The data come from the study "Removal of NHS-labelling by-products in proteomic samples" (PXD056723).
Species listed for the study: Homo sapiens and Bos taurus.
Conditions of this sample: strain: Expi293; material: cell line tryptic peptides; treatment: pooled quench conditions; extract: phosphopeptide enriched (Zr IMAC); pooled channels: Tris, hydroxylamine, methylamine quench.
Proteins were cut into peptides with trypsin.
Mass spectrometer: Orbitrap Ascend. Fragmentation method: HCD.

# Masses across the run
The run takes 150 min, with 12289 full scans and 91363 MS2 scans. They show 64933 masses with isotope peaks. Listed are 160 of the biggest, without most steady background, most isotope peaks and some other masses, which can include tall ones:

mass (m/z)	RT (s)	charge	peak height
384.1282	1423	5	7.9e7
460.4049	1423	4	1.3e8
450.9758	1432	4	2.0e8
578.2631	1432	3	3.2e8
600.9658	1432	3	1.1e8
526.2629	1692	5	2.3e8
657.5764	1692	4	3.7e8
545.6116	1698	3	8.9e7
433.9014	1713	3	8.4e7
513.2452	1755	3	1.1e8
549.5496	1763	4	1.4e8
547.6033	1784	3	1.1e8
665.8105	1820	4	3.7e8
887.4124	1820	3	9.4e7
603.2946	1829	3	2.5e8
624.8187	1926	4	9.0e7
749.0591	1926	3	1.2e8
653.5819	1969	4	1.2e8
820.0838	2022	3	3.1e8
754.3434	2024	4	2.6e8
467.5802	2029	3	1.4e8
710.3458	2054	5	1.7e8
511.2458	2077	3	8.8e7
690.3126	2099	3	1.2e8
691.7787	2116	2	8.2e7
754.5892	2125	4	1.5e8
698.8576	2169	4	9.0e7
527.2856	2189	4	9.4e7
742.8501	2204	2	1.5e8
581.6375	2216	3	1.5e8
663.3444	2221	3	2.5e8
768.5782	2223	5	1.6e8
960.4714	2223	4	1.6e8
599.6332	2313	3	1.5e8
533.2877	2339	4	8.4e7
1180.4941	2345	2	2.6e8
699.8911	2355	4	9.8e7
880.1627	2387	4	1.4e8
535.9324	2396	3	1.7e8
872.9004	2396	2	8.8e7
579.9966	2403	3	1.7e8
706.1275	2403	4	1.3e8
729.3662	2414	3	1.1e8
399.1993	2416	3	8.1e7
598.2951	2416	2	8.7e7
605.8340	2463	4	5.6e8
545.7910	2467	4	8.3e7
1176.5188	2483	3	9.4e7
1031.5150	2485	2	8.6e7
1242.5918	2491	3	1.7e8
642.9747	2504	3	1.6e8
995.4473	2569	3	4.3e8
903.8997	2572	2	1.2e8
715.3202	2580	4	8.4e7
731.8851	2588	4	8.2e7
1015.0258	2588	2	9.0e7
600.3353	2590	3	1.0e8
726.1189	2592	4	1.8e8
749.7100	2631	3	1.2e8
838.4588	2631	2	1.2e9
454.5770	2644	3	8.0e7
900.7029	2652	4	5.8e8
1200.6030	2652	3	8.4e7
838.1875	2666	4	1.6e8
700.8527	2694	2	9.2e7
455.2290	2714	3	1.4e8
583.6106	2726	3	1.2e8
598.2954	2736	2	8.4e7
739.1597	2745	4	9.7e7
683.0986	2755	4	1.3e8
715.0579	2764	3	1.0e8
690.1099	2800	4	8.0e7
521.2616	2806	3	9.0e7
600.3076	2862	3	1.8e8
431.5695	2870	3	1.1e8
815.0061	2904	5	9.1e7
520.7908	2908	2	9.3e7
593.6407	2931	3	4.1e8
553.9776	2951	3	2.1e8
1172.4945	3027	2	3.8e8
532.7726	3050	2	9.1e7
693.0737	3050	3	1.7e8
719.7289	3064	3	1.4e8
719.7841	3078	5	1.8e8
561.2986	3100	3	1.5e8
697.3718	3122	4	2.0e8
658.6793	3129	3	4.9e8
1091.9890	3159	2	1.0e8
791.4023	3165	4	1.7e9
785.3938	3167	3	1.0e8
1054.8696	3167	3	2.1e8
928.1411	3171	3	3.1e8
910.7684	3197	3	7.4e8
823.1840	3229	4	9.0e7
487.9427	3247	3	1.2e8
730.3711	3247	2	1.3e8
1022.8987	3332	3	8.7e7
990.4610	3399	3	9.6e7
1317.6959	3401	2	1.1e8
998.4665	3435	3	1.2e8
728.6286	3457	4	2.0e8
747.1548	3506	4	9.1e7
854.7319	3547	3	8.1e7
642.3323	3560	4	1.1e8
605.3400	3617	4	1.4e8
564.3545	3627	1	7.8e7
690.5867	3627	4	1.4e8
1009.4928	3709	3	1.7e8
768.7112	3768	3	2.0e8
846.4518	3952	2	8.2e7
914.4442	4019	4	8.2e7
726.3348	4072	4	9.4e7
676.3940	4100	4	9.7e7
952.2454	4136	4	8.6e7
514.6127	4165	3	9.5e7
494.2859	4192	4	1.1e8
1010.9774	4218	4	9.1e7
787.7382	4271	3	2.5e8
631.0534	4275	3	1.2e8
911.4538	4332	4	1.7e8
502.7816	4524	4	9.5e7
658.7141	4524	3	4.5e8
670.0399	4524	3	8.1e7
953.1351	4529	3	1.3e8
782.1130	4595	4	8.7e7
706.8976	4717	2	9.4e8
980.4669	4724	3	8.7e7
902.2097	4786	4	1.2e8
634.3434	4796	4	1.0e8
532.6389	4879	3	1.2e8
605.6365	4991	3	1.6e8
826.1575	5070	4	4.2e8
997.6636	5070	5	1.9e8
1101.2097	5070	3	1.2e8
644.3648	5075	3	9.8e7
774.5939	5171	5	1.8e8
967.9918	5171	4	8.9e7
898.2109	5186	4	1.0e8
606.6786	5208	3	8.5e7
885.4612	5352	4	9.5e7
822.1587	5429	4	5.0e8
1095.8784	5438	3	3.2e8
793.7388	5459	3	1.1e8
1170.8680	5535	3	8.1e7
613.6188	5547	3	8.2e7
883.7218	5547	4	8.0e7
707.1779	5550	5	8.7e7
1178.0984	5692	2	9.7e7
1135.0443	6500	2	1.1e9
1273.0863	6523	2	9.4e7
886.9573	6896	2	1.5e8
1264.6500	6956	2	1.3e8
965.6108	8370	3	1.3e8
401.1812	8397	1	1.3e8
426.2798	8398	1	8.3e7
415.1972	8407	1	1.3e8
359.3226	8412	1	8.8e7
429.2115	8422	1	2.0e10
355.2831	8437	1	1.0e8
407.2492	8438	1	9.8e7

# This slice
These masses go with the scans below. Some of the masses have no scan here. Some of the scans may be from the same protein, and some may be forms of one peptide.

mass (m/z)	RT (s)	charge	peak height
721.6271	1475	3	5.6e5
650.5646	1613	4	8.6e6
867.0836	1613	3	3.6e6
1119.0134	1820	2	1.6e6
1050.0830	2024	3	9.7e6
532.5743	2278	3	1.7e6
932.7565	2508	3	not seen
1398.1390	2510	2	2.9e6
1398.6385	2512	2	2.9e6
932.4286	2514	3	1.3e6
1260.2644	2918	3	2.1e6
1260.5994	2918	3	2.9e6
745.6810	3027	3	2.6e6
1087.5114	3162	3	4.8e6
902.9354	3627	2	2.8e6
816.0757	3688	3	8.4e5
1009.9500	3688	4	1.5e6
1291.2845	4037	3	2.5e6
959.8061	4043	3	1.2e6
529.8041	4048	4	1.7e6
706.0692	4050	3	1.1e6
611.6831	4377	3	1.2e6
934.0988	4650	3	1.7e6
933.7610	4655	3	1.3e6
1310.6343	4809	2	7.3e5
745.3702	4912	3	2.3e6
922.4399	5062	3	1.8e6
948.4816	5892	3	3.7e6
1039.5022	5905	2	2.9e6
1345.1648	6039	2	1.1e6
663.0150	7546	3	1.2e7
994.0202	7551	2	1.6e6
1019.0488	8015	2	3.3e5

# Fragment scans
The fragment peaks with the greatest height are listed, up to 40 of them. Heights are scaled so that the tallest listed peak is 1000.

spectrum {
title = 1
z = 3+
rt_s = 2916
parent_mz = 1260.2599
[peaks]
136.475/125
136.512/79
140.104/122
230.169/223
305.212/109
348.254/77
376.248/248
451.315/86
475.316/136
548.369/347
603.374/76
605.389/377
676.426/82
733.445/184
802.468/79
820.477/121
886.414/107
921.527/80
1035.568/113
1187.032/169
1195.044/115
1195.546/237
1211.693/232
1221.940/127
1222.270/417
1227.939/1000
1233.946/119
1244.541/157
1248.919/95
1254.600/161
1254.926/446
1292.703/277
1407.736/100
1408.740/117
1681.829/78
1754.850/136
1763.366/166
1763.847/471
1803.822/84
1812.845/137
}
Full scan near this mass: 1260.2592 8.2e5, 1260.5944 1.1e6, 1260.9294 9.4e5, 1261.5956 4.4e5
Proposed sequence: [TMTpro]-AVGAQAS[Phospho]VGSRSEGEGEAASADDGSLNTSGAGPK[TMTpro] (0.50); [TMTpro]-AVGAQASVGSRSEGEGEAAS[Phospho]ADDGSLNTSGAGPK[TMTpro] (0.20); [TMTpro]-AVGAQASVGS[Phospho]RSEGEGEAASADDGSLNTSGAGPK[TMTpro] (0.10); [TMTpro]-AVGAQASVGSRS[Phospho]EGEGEAASADDGSLNTSGAGPK[TMTpro] (0.10)
The doubt is over which residue is modified.
Fragment annotation (best match): 451.315 = y1, 548.369 = y2, 605.389 = y3, 676.426 = y4, 733.445 = y5, 820.477 = y6, 921.527 = y7, 1035.568 = y8, 1292.703 = y11, 1407.736 = y12, 376.248 = b1, 475.316 = b2, 603.374 = b4, 802.468 = b6, 1195.044 = b23-H3PO4²⁺, 348.254 = a1, 305.212 = cleaved tag, 1195.546 = b23-H3PO4²⁺ iso1, 1408.740 = y12 iso1

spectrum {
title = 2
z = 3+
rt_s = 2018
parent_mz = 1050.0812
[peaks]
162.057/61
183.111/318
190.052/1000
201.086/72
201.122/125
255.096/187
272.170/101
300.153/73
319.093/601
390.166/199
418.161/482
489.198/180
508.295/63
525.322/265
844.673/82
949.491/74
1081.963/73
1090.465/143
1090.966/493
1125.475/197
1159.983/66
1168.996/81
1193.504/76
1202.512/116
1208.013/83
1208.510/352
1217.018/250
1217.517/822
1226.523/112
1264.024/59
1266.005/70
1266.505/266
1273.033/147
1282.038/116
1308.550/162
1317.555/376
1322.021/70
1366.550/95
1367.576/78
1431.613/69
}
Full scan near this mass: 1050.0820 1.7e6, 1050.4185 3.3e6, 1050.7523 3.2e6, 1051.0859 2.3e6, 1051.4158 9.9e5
Proposed sequence: [Acetyl]-M[Oxidation]EVAEPSS[Phospho]PTEEEEEEEEHSAEPRPR (0.75); [Acetyl]-M[Oxidation]EVAEPS[Phospho]SPTEEEEEEEEHSAEPRPR (0.15)
The doubt is over which residue is modified.
Fragment annotation (best match): 272.170 = y2, 525.322 = y4, 949.491 = y8, 1090.465 = y18²⁺, 1266.005 = y21²⁺, 190.052 = b1, 319.093 = b2, 418.161 = b3, 489.198 = b4, 508.295 = y4-NH3, 1217.018 = y21-H3PO4²⁺, 1322.021 = y22-NH3²⁺, 255.096 = b2-CH4SO, 162.057 = a1, 390.166 = a3, 201.086 = int(AE), 300.153 = int(EVA)

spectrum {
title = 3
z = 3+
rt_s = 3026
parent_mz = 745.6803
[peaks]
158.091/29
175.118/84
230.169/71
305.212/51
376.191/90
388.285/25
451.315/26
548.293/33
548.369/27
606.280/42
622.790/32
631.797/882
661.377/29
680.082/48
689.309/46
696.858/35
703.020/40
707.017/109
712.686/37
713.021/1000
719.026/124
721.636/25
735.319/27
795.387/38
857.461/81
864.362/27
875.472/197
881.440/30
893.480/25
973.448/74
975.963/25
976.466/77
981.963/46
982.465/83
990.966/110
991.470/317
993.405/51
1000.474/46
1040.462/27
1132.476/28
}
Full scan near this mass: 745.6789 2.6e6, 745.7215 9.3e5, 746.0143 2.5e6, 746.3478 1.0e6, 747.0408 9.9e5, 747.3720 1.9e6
Proposed sequence: [TMTpro]-S[Phospho]SSLVDIREEETEGGSR (0.35); [TMTpro]-SSS[Phospho]LVDIREEETEGGSR (0.35); [TMTpro]-SS[Phospho]SLVDIREEETEGGSR (0.25)
The doubt is over which residue is modified.
Fragment annotation (best match): 175.118 = y1, 376.191 = y4, 606.280 = y6, 735.319 = y7, 864.362 = y8, 993.405 = y9, 631.797 = y11²⁺, 689.309 = y12²⁺, 795.387 = y14²⁺, 973.448 = b6, 158.091 = y1-NH3, 1132.476 = y10-NH3, 622.790 = y11-H2O²⁺, 548.293 = b3-H3PO4, 661.377 = b4-H3PO4, 875.472 = b6-H3PO4, 881.440 = b13-H3PO4²⁺, 713.021 = p-H3PO4³⁺, 305.212 = cleaved tag

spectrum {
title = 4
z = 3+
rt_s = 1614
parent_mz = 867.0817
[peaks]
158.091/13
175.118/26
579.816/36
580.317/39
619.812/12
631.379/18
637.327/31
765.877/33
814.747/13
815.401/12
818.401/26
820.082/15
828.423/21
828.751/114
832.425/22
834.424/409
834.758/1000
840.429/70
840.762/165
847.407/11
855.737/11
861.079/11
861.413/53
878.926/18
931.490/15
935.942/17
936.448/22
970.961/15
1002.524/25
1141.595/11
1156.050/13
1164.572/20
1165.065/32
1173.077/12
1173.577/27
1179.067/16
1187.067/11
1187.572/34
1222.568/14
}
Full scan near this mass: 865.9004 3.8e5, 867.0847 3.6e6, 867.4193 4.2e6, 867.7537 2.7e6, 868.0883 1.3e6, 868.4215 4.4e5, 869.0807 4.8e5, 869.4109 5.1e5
Proposed sequence: [TMTpro]-TRS[Phospho]NPEGAEDRAVGAQASVGSR (0.65); [TMTpro]-T[Phospho]RSNPEGAEDRAVGAQASVGSR (0.25)
The doubt is over which residue is modified.
Fragment annotation (best match): 175.118 = y1, 832.425 = y9, 931.490 = y10, 1002.524 = y11, 579.816 = y12²⁺, 637.327 = y13²⁺, 765.877 = y16²⁺, 878.926 = y18²⁺, 935.942 = y19²⁺, 158.091 = y1-NH3, 815.401 = y9-NH3, 1141.595 = y12-NH3, 631.379 = b3-H3PO4, 834.424 = p-H3PO4³⁺, 861.079 = p-H2O³⁺, 861.413 = p-NH3³⁺, 580.317 = y12²⁺ iso1, 834.758 = p-H3PO4³⁺ iso1, 936.448 = y19²⁺ iso1

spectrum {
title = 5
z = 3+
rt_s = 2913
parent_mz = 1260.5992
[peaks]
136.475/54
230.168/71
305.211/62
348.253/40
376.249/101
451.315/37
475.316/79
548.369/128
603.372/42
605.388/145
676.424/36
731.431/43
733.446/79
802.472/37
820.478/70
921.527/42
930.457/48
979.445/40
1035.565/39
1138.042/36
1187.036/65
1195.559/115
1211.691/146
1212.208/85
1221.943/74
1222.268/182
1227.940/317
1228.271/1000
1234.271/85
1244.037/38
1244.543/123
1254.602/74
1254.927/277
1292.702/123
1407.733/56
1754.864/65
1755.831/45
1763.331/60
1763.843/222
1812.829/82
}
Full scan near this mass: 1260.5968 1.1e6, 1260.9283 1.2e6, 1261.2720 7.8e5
Proposed sequence: [TMTpro]-AVGAQASVGSRSEGEGEAAS[Phospho]ADDGSLNTSGAGPK[TMTpro] with an M+1 precursor (0.35); [TMTpro]-AVGAQAS[Phospho]VGSRSEGEGEAASADDGSLNTSGAGPK[TMTpro] with an M+1 precursor (0.30); [TMTpro]-AVGAQASVGSRS[Phospho]EGEGEAASADDGSLNTSGAGPK[TMTpro] with an M+1 precursor (0.10); [TMTpro]-AVGAQASVGS[Phospho]RSEGEGEAASADDGSLNTSGAGPK[TMTpro] with an M+1 precursor (0.10)
The doubt is over which residue is modified.
Fragment annotation (best match): 451.315 = y1, 548.369 = y2, 605.388 = y3, 676.424 = y4, 733.446 = y5, 820.478 = y6, 921.527 = y7, 1035.565 = y8, 1292.702 = y11, 1407.733 = y12, 376.249 = b1, 475.316 = b2, 603.372 = b4, 731.431 = b5, 802.472 = b6, 1244.037 = b23²⁺, 930.457 = b17-NH3²⁺, 348.253 = a1, 305.211 = cleaved tag, 1244.543 = b23²⁺ iso1

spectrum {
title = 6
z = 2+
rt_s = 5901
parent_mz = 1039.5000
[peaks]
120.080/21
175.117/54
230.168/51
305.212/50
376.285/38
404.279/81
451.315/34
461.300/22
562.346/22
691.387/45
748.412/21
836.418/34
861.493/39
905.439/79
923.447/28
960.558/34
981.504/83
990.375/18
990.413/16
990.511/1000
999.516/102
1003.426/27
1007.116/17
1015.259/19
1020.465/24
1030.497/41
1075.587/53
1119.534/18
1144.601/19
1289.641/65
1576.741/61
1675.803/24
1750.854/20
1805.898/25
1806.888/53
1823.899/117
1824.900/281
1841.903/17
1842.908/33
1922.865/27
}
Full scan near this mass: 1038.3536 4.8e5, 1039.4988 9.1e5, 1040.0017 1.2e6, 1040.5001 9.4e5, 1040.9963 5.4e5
Proposed sequence: [TMTpro]-VGTEGLVDS[Phospho]FSQGLER (0.95)
Fragment annotation: 175.117 = y1, 836.418 = y7, 404.279 = b1, 461.300 = b2, 562.346 = b3, 691.387 = b4, 748.412 = b5, 861.493 = b6, 960.558 = b7, 1075.587 = b8, 905.439 = y8-H3PO4, 1020.465 = y9-H3PO4, 1119.534 = y10-H3PO4, 1289.641 = y12-H3PO4, 1576.741 = y15-H3PO4, 1144.601 = b9-H3PO4, 1805.898 = b15-H3PO4, 376.285 = a1, 990.511 = p-H3PO4²⁺, 1030.497 = p-H2O²⁺, 120.080 = immonium F, 305.212 = cleaved tag, 1806.888 = b15-H3PO4 iso1

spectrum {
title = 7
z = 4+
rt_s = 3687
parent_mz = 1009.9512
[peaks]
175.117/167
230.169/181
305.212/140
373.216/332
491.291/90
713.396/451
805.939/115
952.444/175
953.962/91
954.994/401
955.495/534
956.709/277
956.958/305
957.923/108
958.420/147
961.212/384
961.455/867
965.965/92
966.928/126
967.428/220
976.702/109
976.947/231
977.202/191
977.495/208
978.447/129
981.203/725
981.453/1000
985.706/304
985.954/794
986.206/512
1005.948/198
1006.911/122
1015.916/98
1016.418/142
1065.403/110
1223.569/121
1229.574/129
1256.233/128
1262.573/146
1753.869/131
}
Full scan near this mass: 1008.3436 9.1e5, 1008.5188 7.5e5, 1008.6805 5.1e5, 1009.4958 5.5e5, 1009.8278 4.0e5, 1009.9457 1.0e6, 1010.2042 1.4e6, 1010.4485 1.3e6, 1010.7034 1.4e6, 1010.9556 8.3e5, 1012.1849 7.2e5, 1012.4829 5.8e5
Proposed sequence: unidentified

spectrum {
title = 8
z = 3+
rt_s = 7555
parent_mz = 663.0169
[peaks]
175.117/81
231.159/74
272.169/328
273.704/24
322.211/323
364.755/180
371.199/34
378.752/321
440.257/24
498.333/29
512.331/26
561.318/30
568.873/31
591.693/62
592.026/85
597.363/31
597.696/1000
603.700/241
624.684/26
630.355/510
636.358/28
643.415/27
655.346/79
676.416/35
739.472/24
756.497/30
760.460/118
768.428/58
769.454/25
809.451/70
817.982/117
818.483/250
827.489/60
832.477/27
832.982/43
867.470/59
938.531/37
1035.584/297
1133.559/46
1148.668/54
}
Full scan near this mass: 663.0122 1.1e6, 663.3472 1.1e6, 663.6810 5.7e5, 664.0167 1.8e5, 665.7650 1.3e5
Proposed sequence: [TMTpro]-RLS[Phospho]LPGLLSQVS[Phospho]PR (0.99)
Fragment annotation: 175.117 = y1, 272.169 = y2, 1133.559 = y10, 231.159 = b1²⁺, 371.199 = b3²⁺, 561.318 = b7²⁺, 440.257 = y4-H3PO4, 655.346 = y6-H3PO4, 768.428 = y7-H3PO4, 938.531 = y9-H3PO4, 1035.584 = y10-H3PO4, 1148.668 = y11-H3PO4, 643.415 = b3-H3PO4, 322.211 = b3-H3PO4²⁺, 756.497 = b4-H3PO4, 378.752 = b4-H3PO4²⁺, 512.331 = b7-H3PO4²⁺, 568.873 = b8-H3PO4²⁺, 676.416 = b10-H3PO4²⁺, 809.451 = b12-H3PO4²⁺, 630.355 = p-H3PO4³⁺

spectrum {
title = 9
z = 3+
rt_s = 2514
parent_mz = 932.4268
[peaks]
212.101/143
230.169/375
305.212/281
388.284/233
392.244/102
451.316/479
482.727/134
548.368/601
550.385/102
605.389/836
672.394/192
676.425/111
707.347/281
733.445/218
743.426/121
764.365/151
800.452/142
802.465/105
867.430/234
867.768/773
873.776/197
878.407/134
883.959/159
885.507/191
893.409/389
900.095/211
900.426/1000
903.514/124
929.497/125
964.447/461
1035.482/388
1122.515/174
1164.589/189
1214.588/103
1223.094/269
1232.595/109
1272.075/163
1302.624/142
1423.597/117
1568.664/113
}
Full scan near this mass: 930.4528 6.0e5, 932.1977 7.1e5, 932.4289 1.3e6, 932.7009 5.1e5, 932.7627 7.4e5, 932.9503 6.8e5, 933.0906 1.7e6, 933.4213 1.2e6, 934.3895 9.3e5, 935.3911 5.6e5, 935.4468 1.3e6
Proposed sequence: [TMTpro]-SEGEGEAASADDGSLNTS[Phospho]GAGPK[TMTpro] (0.95)
Fragment annotation: 451.316 = y1, 548.368 = y2, 605.389 = y3, 676.425 = y4, 733.445 = y5, 392.244 = b1, 707.347 = b4, 764.365 = b5, 893.409 = b6, 964.447 = b7, 1035.482 = b8, 1122.515 = b9, 1423.597 = b12, 802.465 = y6-H3PO4, 903.514 = y7-H3PO4, 867.430 = y16-H3PO4²⁺, 305.212 = cleaved tag

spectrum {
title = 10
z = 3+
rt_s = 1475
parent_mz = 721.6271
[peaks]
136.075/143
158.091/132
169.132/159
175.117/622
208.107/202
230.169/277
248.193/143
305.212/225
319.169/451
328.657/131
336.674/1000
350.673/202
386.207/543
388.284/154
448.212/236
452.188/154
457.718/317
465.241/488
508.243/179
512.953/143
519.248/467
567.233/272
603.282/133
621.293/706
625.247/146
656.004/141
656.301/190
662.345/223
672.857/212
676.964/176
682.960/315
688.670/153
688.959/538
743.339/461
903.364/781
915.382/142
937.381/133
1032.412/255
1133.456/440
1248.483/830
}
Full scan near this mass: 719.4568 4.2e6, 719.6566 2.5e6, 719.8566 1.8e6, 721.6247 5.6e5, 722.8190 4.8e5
Proposed sequence: [TMTpro]-C[Carbamidomethyl]SS[Phospho]PVDTEC[Carbamidomethyl]SHAEGSR (0.85); [TMTpro]-C[Carbamidomethyl]S[Phospho]SPVDTEC[Carbamidomethyl]SHAEGSR (0.10)
The doubt is over which residue is modified.
Fragment annotation (best match): 175.117 = y1, 319.169 = y3, 448.212 = y4, 519.248 = y5, 656.301 = y6, 328.657 = y6²⁺, 743.339 = y7, 903.364 = y8, 452.188 = y8²⁺, 1032.412 = y9, 1133.456 = y10, 567.233 = y10²⁺, 1248.483 = y11, 465.241 = b1, 915.382 = b5, 158.091 = y1-NH3, 621.293 = b3-H3PO4, 305.212 = cleaved tag

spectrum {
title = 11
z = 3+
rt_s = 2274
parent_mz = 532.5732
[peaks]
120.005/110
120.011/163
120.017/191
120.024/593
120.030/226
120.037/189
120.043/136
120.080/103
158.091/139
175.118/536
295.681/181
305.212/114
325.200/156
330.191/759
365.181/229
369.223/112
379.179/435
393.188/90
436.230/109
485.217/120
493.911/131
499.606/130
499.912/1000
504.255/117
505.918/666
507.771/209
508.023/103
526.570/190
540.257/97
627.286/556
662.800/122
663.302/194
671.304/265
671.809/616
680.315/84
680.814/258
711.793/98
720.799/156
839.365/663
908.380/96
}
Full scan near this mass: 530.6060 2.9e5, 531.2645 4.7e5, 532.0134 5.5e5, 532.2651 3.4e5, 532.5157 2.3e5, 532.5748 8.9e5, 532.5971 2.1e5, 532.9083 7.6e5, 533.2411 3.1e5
Proposed sequence: [TMTpro]-ERS[Phospho]PDSFSMR (0.99)
Fragment annotation: 175.118 = y1, 393.188 = y3, 540.257 = y4, 627.286 = y5, 839.365 = y7, 295.681 = b2²⁺, 379.179 = b3²⁺, 485.217 = b5²⁺, 158.091 = y1-NH3, 908.380 = y8-H3PO4, 330.191 = b3-H3PO4²⁺, 436.230 = b5-H3PO4²⁺, 499.912 = p-H3PO4³⁺, 526.570 = p-H2O³⁺, 120.080 = immonium F, 305.212 = cleaved tag

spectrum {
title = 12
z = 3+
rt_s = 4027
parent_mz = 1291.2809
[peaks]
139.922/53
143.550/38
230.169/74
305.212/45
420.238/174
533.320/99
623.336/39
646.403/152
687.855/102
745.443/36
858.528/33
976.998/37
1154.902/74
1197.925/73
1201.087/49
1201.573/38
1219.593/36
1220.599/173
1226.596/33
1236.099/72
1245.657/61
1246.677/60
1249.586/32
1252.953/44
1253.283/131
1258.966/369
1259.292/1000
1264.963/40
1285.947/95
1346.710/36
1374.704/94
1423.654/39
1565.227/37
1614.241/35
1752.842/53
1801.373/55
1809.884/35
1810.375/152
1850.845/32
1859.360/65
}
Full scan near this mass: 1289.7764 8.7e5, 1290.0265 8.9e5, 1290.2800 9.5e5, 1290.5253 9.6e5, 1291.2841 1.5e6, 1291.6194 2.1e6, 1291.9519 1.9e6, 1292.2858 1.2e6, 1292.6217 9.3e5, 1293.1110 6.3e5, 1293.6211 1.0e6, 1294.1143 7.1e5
Proposed sequence: [TMTpro]-DLLPSGSRDEPPPASQSTSQDC[Carbamidomethyl]SQALK[TMTpro]QS[Phospho]P (0.80)
Fragment annotation: 420.238 = b1, 533.320 = b2, 646.403 = b3, 1245.657 = b9, 623.336 = b9²⁺, 1374.704 = b10, 687.855 = b10²⁺, 745.443 = y4-H3PO4, 858.528 = y5-H3PO4, 1226.596 = b21-H2O²⁺, 1346.710 = a10, 305.212 = cleaved tag

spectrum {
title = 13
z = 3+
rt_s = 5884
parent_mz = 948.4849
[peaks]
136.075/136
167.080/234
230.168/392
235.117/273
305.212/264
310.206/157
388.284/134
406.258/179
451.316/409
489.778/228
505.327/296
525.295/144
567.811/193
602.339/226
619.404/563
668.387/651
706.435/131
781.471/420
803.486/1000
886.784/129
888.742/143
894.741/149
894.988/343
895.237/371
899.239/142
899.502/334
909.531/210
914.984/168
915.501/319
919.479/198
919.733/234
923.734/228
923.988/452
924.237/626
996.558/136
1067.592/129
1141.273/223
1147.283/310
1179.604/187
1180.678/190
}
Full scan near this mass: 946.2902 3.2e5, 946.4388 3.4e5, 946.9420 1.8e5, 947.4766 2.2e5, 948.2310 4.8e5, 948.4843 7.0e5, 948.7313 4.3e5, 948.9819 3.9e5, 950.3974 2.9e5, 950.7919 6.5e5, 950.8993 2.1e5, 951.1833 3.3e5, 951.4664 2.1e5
Proposed sequence: [TMTpro]-EAPPLPTVARTEEAVGRVGC[Carbamidomethyl]ADSR with an M+1 precursor (0.50)
Fragment annotation: 602.339 = b3, 909.531 = b6, 1180.678 = b9, 406.258 = a1, 305.212 = cleaved tag

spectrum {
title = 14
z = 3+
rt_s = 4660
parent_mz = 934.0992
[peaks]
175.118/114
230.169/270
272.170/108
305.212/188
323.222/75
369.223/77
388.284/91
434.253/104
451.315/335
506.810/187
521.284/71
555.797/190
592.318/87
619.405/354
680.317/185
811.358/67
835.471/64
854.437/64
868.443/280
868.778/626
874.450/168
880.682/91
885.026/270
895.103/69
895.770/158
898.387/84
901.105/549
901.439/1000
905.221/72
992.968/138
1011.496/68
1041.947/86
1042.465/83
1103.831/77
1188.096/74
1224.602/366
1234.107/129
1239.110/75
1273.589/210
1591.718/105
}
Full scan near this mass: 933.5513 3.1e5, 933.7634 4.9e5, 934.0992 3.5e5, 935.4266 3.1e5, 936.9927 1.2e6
Proposed sequence: [TMTpro]-EMDMSPEEVVAS[Phospho]PRAS[Phospho]PAK[TMTpro] with an M+1 precursor (0.85)
Fragment annotation: 451.315 = y1, 619.405 = y3, 555.797 = y7²⁺, 434.253 = b1, 680.317 = b3, 811.358 = b4, 898.387 = b5, 506.810 = y7-H3PO4²⁺, 1011.496 = y16-H3PO4²⁺, 1591.718 = b12-H3PO4, 1041.947 = b16-H3PO4²⁺, 901.105 = p-H3PO4³⁺, 305.212 = cleaved tag, 901.439 = p-H3PO4³⁺ iso1

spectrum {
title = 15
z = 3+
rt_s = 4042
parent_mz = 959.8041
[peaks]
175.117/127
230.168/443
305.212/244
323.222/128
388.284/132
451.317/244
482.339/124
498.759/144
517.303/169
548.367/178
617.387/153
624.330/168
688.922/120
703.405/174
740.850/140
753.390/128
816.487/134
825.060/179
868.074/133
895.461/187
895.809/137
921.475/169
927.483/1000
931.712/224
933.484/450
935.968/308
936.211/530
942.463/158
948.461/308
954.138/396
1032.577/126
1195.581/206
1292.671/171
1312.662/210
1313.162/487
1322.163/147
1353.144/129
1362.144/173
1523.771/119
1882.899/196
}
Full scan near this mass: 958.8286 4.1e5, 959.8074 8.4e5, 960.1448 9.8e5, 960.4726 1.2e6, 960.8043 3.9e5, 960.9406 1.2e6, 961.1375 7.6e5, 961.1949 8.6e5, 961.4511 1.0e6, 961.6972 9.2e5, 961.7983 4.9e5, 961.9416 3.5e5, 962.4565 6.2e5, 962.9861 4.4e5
Proposed sequence: [TMTpro]-TRS[Phospho]GPLPSSSGSSSSSSQLSVATLGR (0.45); [TMTpro]-TRSGPLPS[Phospho]SSGSSSSSSQLSVATLGR (0.10); [TMTpro]-T[Phospho]RSGPLPSSSGSSSSSSQLSVATLGR (0.10); [TMTpro]-TRSGPLPSSS[Phospho]GSSSSSSQLSVATLGR (0.10)
The doubt is over which residue is modified.
Fragment annotation (best match): 175.117 = y1, 517.303 = y5, 703.405 = y7, 816.487 = y8, 1292.671 = y13, 498.759 = b6²⁺, 740.850 = b12-H2O²⁺, 954.138 = p-NH3³⁺, 305.212 = cleaved tag

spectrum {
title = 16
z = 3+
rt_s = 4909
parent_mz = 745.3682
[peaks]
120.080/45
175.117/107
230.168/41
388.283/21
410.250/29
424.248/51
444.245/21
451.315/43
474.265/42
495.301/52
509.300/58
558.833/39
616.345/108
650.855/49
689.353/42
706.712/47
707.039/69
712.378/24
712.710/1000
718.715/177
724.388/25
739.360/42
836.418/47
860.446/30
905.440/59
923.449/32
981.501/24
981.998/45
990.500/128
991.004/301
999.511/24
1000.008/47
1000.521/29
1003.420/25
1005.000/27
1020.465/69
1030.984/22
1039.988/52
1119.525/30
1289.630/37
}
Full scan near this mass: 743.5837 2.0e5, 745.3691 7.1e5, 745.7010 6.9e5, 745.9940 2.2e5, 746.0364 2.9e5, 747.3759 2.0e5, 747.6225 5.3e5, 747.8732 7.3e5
Proposed sequence: [TMTpro]-RVGTEGLVDS[Phospho]FSQGLER (0.99)
Fragment annotation: 175.117 = y1, 474.265 = y4, 689.353 = y6, 836.418 = y7, 1003.420 = y8, 424.248 = b5²⁺, 509.300 = b7²⁺, 558.833 = b8²⁺, 616.345 = b9²⁺, 905.440 = y8-H3PO4, 1020.465 = y9-H3PO4, 1119.525 = y10-H3PO4, 1289.630 = y12-H3PO4, 444.245 = b6-NH3²⁺, 650.855 = b10-H3PO4²⁺, 724.388 = b11-H3PO4²⁺, 860.446 = b14-H3PO4²⁺, 981.501 = b16-H3PO4²⁺, 712.710 = p-H3PO4³⁺, 739.360 = p-H2O³⁺, 120.080 = immonium F, 981.998 = b16-H3PO4²⁺ iso1

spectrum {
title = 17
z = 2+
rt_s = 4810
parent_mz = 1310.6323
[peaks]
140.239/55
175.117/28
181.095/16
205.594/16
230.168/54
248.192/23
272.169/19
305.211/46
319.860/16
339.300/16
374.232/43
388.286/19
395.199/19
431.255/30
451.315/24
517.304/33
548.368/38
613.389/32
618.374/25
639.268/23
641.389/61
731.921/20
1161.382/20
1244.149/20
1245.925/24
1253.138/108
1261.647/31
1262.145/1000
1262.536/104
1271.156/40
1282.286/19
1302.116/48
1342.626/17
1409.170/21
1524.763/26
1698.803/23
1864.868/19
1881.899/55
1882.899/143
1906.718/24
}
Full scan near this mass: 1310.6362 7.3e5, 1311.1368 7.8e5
Proposed sequence: [TMTpro]-S[Phospho]GPLPSSSGSSSSSSQLSVATLGR (0.60)
Fragment annotation: 175.117 = y1, 517.304 = y5, 1881.899 = y20, 1864.868 = y20-NH3, 431.255 = b2-H3PO4, 641.389 = b4-H3PO4, 1261.647 = p-H3PO4²⁺, 1302.116 = p-NH3²⁺

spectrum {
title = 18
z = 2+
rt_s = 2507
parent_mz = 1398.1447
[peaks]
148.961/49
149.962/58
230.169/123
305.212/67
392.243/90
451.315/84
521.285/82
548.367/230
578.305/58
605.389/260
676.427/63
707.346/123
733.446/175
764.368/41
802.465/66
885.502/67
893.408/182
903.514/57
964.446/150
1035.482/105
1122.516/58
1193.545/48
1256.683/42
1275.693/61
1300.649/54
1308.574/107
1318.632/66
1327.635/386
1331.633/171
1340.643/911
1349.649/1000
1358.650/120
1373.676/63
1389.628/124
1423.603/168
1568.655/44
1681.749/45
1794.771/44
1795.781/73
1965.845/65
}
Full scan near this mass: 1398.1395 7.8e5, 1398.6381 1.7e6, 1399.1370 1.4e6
Same neutral mass as scan 9, at another charge and at about the same time. Shared peaks include scan 9's b8, b9, b12, y1, y2, y3, y4 and y5.
Proposed sequence: [TMTpro]-SEGEGEAASADDGSLNTS[Phospho]GAGPK[TMTpro] (0.95)
Fragment annotation: 451.315 = y1, 548.367 = y2, 605.389 = y3, 676.427 = y4, 733.446 = y5, 392.243 = b1, 521.285 = b2, 578.305 = b3, 707.346 = b4, 764.368 = b5, 893.408 = b6, 964.446 = b7, 1035.482 = b8, 1122.516 = b9, 1193.545 = b10, 1308.574 = b11, 1423.603 = b12, 1794.771 = b16, 802.465 = y6-H3PO4, 903.514 = y7-H3PO4, 1389.628 = p-NH3²⁺, 305.212 = cleaved tag, 1795.781 = b16 iso1

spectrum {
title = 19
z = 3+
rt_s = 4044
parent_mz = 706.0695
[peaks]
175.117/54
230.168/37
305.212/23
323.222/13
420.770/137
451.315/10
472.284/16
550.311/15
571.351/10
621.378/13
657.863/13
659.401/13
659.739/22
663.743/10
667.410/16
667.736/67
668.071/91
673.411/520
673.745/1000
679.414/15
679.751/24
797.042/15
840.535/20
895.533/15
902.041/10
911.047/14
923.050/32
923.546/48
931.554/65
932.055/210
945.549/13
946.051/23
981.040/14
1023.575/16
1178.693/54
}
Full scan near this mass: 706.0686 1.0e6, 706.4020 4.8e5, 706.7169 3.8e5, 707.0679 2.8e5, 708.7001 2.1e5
Proposed sequence: [TMTpro]-K[TMTpro]LS[Phospho]SGDLRVPVTR (0.80); [TMTpro]-K[TMTpro]LSS[Phospho]GDLRVPVTR (0.05)
The doubt is over which residue is modified.
Fragment annotation (best match): 175.117 = y1, 472.284 = y4, 571.351 = y5, 840.535 = y7, 420.770 = y7²⁺, 550.311 = y10²⁺, 1178.693 = b6-H3PO4, 673.411 = p-H3PO4³⁺, 305.212 = cleaved tag, 673.745 = p-H3PO4³⁺ iso1

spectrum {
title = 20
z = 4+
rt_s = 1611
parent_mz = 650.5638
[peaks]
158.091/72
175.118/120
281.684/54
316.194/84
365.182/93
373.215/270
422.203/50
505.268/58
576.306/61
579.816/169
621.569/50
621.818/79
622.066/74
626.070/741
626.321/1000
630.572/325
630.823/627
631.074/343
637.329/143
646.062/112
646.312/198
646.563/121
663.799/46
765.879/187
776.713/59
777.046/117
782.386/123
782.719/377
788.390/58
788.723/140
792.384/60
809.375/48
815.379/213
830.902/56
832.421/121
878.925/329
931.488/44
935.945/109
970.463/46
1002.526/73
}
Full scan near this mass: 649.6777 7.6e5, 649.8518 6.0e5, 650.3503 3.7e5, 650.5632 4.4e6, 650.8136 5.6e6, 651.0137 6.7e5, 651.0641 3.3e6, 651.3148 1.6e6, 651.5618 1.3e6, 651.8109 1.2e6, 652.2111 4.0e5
Proposed sequence: [TMTpro]-TRS[Phospho]NPEGAEDRAVGAQASVGSR (0.90); [TMTpro]-T[Phospho]RSNPEGAEDRAVGAQASVGSR (0.05)
The doubt is over which residue is modified.
Fragment annotation (best match): 175.118 = y1, 505.268 = y5, 576.306 = y6, 832.421 = y9, 931.488 = y10, 1002.526 = y11, 579.816 = y12²⁺, 637.329 = y13²⁺, 765.879 = y16²⁺, 878.925 = y18²⁺, 935.945 = y19²⁺, 281.684 = b2²⁺, 365.182 = b3²⁺, 422.203 = b4²⁺, 663.799 = b9²⁺, 158.091 = y1-NH3, 970.463 = y20-H3PO4²⁺, 316.194 = b3-H3PO4²⁺, 373.215 = b4-H3PO4²⁺, 626.070 = p-H3PO4⁴⁺, 646.062 = p-H2O⁴⁺, 646.312 = p-NH3⁴⁺, 626.321 = p-H3PO4⁴⁺ iso1, 646.563 = p-NH3⁴⁺ iso1

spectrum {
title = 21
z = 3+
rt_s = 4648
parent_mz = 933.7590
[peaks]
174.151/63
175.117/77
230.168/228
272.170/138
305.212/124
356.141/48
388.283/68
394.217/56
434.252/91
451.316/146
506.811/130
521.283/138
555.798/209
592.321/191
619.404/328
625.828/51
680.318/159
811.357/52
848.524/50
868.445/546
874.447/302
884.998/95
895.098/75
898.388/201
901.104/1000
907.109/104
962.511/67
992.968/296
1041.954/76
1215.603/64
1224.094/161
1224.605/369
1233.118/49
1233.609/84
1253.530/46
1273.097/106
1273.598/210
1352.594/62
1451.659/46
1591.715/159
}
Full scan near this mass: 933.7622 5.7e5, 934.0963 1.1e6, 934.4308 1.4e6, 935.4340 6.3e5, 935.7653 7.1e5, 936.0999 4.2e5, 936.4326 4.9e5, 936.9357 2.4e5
Proposed sequence: [TMTpro]-EMDMSPEEVVAS[Phospho]PRAS[Phospho]PAK[TMTpro] (0.99)
Fragment annotation: 451.316 = y1, 619.404 = y3, 555.798 = y7²⁺, 434.252 = b1, 680.318 = b3, 811.357 = b4, 898.388 = b5, 1253.530 = b8, 1352.594 = b9, 1451.659 = b10, 506.811 = y7-H3PO4²⁺, 625.828 = y9-H3PO4²⁺, 1591.715 = b12-H3PO4, 1041.954 = b16-H3PO4²⁺, 901.104 = p-H3PO4³⁺, 356.141 = int(PEE), 305.212 = cleaved tag

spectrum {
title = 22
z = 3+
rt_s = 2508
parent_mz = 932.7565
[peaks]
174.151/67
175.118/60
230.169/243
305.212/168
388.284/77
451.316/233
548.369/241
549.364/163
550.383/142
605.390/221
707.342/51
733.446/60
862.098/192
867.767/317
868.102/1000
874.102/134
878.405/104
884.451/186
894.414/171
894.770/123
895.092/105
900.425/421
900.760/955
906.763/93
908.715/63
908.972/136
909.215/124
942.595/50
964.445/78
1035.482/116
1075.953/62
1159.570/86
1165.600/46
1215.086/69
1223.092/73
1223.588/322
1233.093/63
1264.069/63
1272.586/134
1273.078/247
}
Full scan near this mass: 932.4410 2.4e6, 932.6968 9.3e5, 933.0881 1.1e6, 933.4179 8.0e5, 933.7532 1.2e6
Proposed sequence: [TMTpro]-SEGEGEAAS[Phospho]ADDGSLNTSGAGPK[TMTpro] with an M+1 precursor (0.30); [TMTpro]-SEGEGEAASADDGSLNTS[Phospho]GAGPK[TMTpro] with an M+1 precursor (0.25); [TMTpro]-SEGEGEAASADDGS[Phospho]LNTSGAGPK[TMTpro] with an M+1 precursor (0.15); [TMTpro]-SEGEGEAASADDGSLNT[Phospho]SGAGPK[TMTpro] with an M+1 precursor (0.10)
The doubt is over which residue is modified.
Fragment annotation (best match): 451.316 = y1, 548.369 = y2, 605.390 = y3, 733.446 = y5, 707.342 = b4, 964.445 = b7, 1035.482 = b8, 305.212 = cleaved tag

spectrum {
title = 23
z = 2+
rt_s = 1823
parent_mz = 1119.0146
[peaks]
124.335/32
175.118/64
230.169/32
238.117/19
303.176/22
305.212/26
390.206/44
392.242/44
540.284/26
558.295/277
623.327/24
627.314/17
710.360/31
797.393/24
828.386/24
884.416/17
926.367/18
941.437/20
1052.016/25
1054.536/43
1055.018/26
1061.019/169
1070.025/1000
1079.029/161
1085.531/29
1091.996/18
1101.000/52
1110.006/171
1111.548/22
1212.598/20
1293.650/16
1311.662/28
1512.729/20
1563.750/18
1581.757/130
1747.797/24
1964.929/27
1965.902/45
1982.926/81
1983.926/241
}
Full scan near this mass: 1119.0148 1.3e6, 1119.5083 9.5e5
Proposed sequence: [TMTpro]-SSGSSSSGLGTVSNS[Phospho]PASQR (0.99)
Fragment annotation: 175.118 = y1, 303.176 = y2, 390.206 = y3, 558.295 = y5, 926.367 = y8, 392.242 = b1, 623.327 = b4, 710.360 = b5, 797.393 = b6, 884.416 = b7, 941.437 = b8, 1054.536 = b9, 1111.548 = b10, 1212.598 = b11, 1311.662 = b12, 1512.729 = b14, 540.284 = y5-H2O, 627.314 = y6-H3PO4, 828.386 = y8-H3PO4, 1085.531 = y11-H3PO4, 1747.797 = y19-H3PO4, 1293.650 = b12-H2O, 1581.757 = b15-H3PO4, 1964.929 = b19-H3PO4, 1070.025 = p-H3PO4²⁺, 1110.006 = p-H2O²⁺, 305.212 = cleaved tag

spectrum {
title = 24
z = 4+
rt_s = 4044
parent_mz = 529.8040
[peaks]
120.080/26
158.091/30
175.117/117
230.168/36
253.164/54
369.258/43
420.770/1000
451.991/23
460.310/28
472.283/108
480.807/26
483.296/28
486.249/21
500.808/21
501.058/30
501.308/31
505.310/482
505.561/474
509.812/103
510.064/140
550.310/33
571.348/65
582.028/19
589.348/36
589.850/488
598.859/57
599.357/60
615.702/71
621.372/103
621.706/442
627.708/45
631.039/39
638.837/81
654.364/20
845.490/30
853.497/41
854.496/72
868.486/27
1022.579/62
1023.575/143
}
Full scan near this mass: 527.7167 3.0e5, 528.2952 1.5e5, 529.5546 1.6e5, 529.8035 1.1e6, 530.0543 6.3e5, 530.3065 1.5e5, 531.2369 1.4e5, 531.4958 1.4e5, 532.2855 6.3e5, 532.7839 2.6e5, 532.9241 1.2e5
Proposed sequence: [TMTpro]-K[TMTpro]LS[Phospho]SGDLRVPVTR (0.95)
Fragment annotation: 175.117 = y1, 472.283 = y4, 571.348 = y5, 420.770 = y7²⁺, 550.310 = y10²⁺, 369.258 = b1²⁺, 638.837 = b6²⁺, 158.091 = y1-NH3, 460.310 = b3-H3PO4²⁺, 589.850 = b6-H3PO4²⁺, 505.310 = p-H3PO4⁴⁺, 505.561 = p-H3PO4⁴⁺ iso1

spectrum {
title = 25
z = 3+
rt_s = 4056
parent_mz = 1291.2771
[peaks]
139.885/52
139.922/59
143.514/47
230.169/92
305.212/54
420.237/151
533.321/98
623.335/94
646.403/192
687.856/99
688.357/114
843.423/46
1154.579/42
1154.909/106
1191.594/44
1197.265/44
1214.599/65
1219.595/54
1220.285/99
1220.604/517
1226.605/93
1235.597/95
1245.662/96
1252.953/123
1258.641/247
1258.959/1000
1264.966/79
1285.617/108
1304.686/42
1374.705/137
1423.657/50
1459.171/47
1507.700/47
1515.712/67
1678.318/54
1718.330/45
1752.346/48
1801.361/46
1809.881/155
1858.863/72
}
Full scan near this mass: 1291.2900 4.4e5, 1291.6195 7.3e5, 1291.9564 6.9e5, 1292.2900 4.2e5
Proposed sequence: [TMTpro]-DLLPSGSRDEPPPASQSTSQDC[Carbamidomethyl]SQALK[TMTpro]QS[Phospho]P (0.55)
Fragment annotation: 843.423 = y4, 420.237 = b1, 533.321 = b2, 646.403 = b3, 1245.662 = b9, 623.335 = b9²⁺, 1374.705 = b10, 687.856 = b10²⁺, 1235.597 = b21²⁺, 1304.686 = y9-H3PO4, 1285.617 = p-NH3³⁺, 305.212 = cleaved tag, 688.357 = b10²⁺ iso1

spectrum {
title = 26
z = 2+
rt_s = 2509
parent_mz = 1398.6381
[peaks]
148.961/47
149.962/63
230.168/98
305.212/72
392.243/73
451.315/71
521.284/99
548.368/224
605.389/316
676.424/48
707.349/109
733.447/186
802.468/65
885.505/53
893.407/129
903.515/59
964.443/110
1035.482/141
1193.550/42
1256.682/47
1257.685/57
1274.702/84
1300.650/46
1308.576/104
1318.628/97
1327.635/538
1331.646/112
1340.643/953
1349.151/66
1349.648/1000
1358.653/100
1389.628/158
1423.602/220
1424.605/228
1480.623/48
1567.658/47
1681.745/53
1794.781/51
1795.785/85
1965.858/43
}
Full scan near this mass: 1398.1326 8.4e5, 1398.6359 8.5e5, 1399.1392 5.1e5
Proposed sequence: [TMTpro]-SEGEGEAASADDGSLNTS[Phospho]GAGPK[TMTpro] with an M+1 precursor (0.95)
Fragment annotation: 451.315 = y1, 548.368 = y2, 605.389 = y3, 676.424 = y4, 733.447 = y5, 392.243 = b1, 521.284 = b2, 707.349 = b4, 893.407 = b6, 964.443 = b7, 1035.482 = b8, 1193.550 = b10, 1308.576 = b11, 1423.602 = b12, 1480.623 = b13, 1567.658 = b14, 1794.781 = b16, 802.468 = y6-H3PO4, 903.515 = y7-H3PO4, 1274.702 = y11-H3PO4, 1349.151 = p-H3PO4²⁺, 1389.628 = p-NH3²⁺, 305.212 = cleaved tag, 1349.648 = p-H3PO4²⁺ iso1, 1424.605 = b12 iso1, 1795.785 = b16 iso1

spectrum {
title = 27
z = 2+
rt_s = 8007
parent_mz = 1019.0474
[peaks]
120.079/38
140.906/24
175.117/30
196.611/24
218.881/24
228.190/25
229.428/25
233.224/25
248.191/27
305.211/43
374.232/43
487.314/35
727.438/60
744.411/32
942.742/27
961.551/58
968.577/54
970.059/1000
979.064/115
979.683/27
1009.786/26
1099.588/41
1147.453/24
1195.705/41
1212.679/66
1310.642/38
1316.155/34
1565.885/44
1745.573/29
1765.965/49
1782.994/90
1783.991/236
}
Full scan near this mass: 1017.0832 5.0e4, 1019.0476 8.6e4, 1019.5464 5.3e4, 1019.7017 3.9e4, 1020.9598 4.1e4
Proposed sequence: [TMTpro]-S[Phospho]LEQNIQLPAALLSR (0.99)
Fragment annotation: 175.117 = y1, 727.438 = y7, 968.577 = y9, 1195.705 = y11, 1565.885 = y14, 1310.642 = b8, 487.314 = b2-H3PO4, 744.411 = b4-H3PO4, 1099.588 = b7-H3PO4, 1212.679 = b8-H3PO4, 970.059 = p-H3PO4²⁺, 305.211 = cleaved tag

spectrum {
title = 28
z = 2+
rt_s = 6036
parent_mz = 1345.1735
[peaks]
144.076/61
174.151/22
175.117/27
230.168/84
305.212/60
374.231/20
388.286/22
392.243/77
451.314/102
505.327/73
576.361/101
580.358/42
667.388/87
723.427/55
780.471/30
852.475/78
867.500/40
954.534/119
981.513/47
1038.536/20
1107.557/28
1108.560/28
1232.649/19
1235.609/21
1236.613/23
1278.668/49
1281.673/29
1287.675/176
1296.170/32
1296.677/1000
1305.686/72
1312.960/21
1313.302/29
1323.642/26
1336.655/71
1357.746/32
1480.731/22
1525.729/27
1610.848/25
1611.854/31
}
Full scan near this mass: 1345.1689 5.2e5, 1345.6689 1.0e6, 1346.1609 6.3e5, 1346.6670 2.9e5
Proposed sequence: [TMTpro]-SLAFEEGS[Phospho]QSTTISSLSEK[TMTpro] (0.60); [TMTpro]-SLAFEEGSQS[Phospho]TTISSLSEK[TMTpro] (0.20); [TMTpro]-SLAFEEGSQST[Phospho]TISSLSEK[TMTpro] (0.10); [TMTpro]-SLAFEEGSQSTT[Phospho]ISSLSEK[TMTpro] (0.10)
The doubt is over which residue is modified.
Fragment annotation (best match): 451.314 = y1, 580.358 = y2, 667.388 = y3, 780.471 = y4, 867.500 = y5, 954.534 = y6, 392.243 = b1, 505.327 = b2, 576.361 = b3, 723.427 = b4, 852.475 = b5, 981.513 = b6, 1038.536 = b7, 1610.848 = y13-H3PO4, 1107.557 = b8-H3PO4, 1235.609 = b9-H3PO4, 1296.170 = p-H3PO4²⁺, 1336.655 = p-NH3²⁺, 305.212 = cleaved tag, 1108.560 = b8-H3PO4 iso1, 1236.613 = b9-H3PO4 iso1, 1611.854 = y13-H3PO4 iso1

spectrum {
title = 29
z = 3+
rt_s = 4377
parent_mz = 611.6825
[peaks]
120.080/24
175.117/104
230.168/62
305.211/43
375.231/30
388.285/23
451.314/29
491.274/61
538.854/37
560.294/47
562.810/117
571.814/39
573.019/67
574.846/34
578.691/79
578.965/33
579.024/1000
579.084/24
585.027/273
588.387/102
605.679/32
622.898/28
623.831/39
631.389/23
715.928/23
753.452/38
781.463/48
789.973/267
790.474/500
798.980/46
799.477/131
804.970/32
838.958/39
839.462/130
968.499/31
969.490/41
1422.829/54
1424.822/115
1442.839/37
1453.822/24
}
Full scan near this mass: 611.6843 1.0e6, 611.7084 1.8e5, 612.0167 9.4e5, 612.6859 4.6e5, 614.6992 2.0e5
Proposed sequence: [TMTpro]-ADS[Phospho]VGK[TMTpro]LVTVR (0.99)
Fragment annotation: 175.117 = y1, 375.231 = y3, 538.854 = y7²⁺, 588.387 = y8²⁺, 491.274 = b2, 623.831 = b6²⁺, 622.898 = y9-H3PO4²⁺, 560.294 = b3-H3PO4, 574.846 = b6-H3PO4²⁺, 631.389 = b7-H3PO4²⁺, 579.024 = p-H3PO4³⁺, 605.679 = p-H2O³⁺, 305.211 = cleaved tag

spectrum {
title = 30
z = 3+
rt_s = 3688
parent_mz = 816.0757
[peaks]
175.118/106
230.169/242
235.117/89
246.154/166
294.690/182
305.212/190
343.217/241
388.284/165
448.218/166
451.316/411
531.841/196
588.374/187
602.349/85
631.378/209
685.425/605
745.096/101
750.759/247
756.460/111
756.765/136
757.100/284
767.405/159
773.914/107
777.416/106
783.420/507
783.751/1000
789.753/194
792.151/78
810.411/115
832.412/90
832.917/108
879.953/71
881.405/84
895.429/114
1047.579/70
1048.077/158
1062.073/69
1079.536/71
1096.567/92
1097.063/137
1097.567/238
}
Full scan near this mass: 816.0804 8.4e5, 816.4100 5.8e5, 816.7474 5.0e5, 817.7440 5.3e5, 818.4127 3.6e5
Proposed sequence: [TMTpro]-TRS[Phospho]PS[Phospho]PTLGESLAPHK[TMTpro] (0.80); [TMTpro]-T[Phospho]RSPS[Phospho]PTLGESLAPHK[TMTpro] (0.10)
The doubt is over which residue is modified.
Fragment annotation (best match): 451.316 = y1, 588.374 = y2, 294.690 = y2²⁺, 685.425 = y3, 343.217 = y3²⁺, 756.460 = y4, 881.405 = b13²⁺, 631.378 = b3-H3PO4, 895.429 = b5-H3PO4, 448.218 = b5-H3PO4²⁺, 832.412 = b13-H3PO4²⁺, 783.420 = p-H3PO4³⁺, 305.212 = cleaved tag, 783.751 = p-H3PO4³⁺ iso1, 832.917 = b13-H3PO4²⁺ iso1

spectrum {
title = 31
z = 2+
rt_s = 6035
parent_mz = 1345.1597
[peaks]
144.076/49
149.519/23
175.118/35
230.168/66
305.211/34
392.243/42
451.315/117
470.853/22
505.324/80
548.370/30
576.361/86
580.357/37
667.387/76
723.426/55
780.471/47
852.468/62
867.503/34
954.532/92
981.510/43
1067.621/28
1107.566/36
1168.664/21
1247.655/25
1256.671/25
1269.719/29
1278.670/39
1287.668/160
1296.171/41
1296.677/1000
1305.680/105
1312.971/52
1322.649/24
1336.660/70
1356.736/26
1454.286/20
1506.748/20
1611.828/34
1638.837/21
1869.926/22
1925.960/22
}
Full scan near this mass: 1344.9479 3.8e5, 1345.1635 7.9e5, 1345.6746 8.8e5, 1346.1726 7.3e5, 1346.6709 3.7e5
Proposed sequence: [TMTpro]-SLAFEEGS[Phospho]QSTTISSLSEK[TMTpro] (0.95)
Fragment annotation: 451.315 = y1, 580.357 = y2, 667.387 = y3, 780.471 = y4, 867.503 = y5, 954.532 = y6, 1067.621 = y7, 1168.664 = y8, 1269.719 = y9, 1356.736 = y10, 392.243 = b1, 505.324 = b2, 576.361 = b3, 723.426 = b4, 852.468 = b5, 981.510 = b6, 1322.649 = b10-H3PO4, 548.370 = a3, 1296.171 = p-H3PO4²⁺, 1336.660 = p-NH3²⁺, 305.211 = cleaved tag

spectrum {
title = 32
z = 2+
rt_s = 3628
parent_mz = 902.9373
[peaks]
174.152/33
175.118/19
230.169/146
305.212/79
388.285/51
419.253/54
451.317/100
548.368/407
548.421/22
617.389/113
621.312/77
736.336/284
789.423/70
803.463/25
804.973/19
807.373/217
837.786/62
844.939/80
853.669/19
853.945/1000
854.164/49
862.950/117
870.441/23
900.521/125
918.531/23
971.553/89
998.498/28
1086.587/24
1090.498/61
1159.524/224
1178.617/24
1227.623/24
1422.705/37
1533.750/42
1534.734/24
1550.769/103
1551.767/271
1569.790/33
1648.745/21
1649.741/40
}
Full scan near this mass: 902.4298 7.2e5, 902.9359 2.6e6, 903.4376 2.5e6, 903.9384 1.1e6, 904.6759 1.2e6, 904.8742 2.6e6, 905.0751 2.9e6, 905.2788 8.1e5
Proposed sequence: [TMTpro]-NSDDAPWS[Phospho]PK[TMTpro] (0.99)
Fragment annotation: 451.317 = y1, 548.368 = y2, 998.498 = y5, 419.253 = b1, 621.312 = b3, 736.336 = b4, 807.373 = b5, 1090.498 = b7, 617.389 = y3-H3PO4, 803.463 = y4-H3PO4, 900.521 = y5-H3PO4, 971.553 = y6-H3PO4, 1086.587 = y7-H3PO4, 1159.524 = b8-H3PO4, 853.945 = p-H3PO4²⁺, 305.212 = cleaved tag

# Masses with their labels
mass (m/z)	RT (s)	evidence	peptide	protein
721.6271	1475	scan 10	[TMTpro]-C[Carbamidomethyl]SS[Phospho]PVDTEC[Carbamidomethyl]SHAEGSR (site uncertain)	PPP6R2
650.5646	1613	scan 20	[TMTpro]-TRS[Phospho]NPEGAEDRAVGAQASVGSR (site uncertain)	BABAM1
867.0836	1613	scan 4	[TMTpro]-TRS[Phospho]NPEGAEDRAVGAQASVGSR (site uncertain)	BABAM1
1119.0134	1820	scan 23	[TMTpro]-SSGSSSSGLGTVSNS[Phospho]PASQR	PHF8
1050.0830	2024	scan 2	[Acetyl]-M[Oxidation]EVAEPSS[Phospho]PTEEEEEEEEHSAEPRPR (site uncertain)	BABAM1
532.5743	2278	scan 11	[TMTpro]-ERS[Phospho]PDSFSMR	RPGR
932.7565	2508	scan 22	[TMTpro]-SEGEGEAAS[Phospho]ADDGSLNTSGAGPK[TMTpro] with an M+1 precursor (site uncertain)	BABAM1
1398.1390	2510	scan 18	[TMTpro]-SEGEGEAASADDGSLNTS[Phospho]GAGPK[TMTpro]	BABAM1
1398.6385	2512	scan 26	[TMTpro]-SEGEGEAASADDGSLNTS[Phospho]GAGPK[TMTpro] with an M+1 precursor	BABAM1
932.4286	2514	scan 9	[TMTpro]-SEGEGEAASADDGSLNTS[Phospho]GAGPK[TMTpro]	BABAM1
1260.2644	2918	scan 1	[TMTpro]-AVGAQAS[Phospho]VGSRSEGEGEAASADDGSLNTSGAGPK[TMTpro] (site uncertain)	BABAM1
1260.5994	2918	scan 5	[TMTpro]-AVGAQASVGSRSEGEGEAAS[Phospho]ADDGSLNTSGAGPK[TMTpro] with an M+1 precursor (site uncertain)	BABAM1
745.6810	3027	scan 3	[TMTpro]-S[Phospho]SSLVDIREEETEGGSR (site uncertain)	ALS2
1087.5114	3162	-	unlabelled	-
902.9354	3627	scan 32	[TMTpro]-NSDDAPWS[Phospho]PK[TMTpro]	PHF8
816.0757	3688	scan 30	[TMTpro]-TRS[Phospho]PS[Phospho]PTLGESLAPHK[TMTpro] (site uncertain)	PHLDB1
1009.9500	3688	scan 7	unlabelled	-
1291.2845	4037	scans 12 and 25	[TMTpro]-DLLPSGSRDEPPPASQSTSQDC[Carbamidomethyl]SQALK[TMTpro]QS[Phospho]P (uncertain)	MIA3, if the peptide is right
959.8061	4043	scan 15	[TMTpro]-TRS[Phospho]GPLPSSSGSSSSSSQLSVATLGR (only a guess)	PHLDB1, if the peptide is right
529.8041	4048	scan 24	[TMTpro]-K[TMTpro]LS[Phospho]SGDLRVPVTR	PHLDB1
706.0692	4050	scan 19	[TMTpro]-K[TMTpro]LS[Phospho]SGDLRVPVTR (site uncertain)	PHLDB1
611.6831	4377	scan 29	[TMTpro]-ADS[Phospho]VGK[TMTpro]LVTVR	MCM7
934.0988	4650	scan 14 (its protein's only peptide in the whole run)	[TMTpro]-EMDMSPEEVVAS[Phospho]PRAS[Phospho]PAK[TMTpro] with an M+1 precursor	TRIM32 (rests on one peptide)
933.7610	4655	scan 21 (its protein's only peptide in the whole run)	[TMTpro]-EMDMSPEEVVAS[Phospho]PRAS[Phospho]PAK[TMTpro]	TRIM32 (rests on one peptide)
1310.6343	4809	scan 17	[TMTpro]-S[Phospho]GPLPSSSGSSSSSSQLSVATLGR (uncertain)	PHLDB1, if the peptide is right
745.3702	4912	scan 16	[TMTpro]-RVGTEGLVDS[Phospho]FSQGLER	PPP6R2
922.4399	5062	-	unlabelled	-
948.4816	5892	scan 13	[TMTpro]-EAPPLPTVARTEEAVGRVGC[Carbamidomethyl]ADSR with an M+1 precursor (uncertain)	PPP6R2, if the peptide is right
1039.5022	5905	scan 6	[TMTpro]-VGTEGLVDS[Phospho]FSQGLER	PPP6R2
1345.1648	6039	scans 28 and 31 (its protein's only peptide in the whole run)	[TMTpro]-SLAFEEGS[Phospho]QSTTISSLSEK[TMTpro]	ATM (rests on one peptide)
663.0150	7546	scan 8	[TMTpro]-RLS[Phospho]LPGLLSQVS[Phospho]PR	ALS2
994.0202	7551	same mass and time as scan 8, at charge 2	[TMTpro]-RLS[Phospho]LPGLLSQVS[Phospho]PR	ALS2
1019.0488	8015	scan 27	[TMTpro]-S[Phospho]LEQNIQLPAALLSR	MCM7

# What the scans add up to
- Scans 1, 2, 4, 5, 9, 18, 20, 22 and 26: 4 peptides of BRISC and BRCA1-A complex member 1 (BABAM1, Q9NWV8). These scans cover residues 1-71 of its 329 residues.
- Scans 3 and 8: 2 peptides of Alsin (ALS2, Q96Q42). These scans cover residues 464-494 of its 1657 residues.
- Scans 6, 10 and 16: 3 peptides of Serine/threonine-protein phosphatase 6 regulatory subunit 2 (PPP6R2, O75170). These scans cover residues 280-296 and 769-784 of its 966 residues. Scan 13 may belong here too.
- Scans 19, 24 and 30: 2 peptides of Pleckstrin homology-like domain family B member 1 (PHLDB1, Q86UU1). These scans cover residues 516-531 and 561-573 of its 1377 residues. Scans 15 and 17 may belong here too.
- Scans 23 and 32: 2 peptides of Histone lysine demethylase PHF8 (PHF8, Q9UPP1). These scans cover residues 790-809 and 873-882 of its 1060 residues.
- Scans 27 and 29: 2 peptides of DNA replication licensing factor MCM7 (MCM7, P33993). These scans cover residues 154-164 and 500-514 of its 719 residues.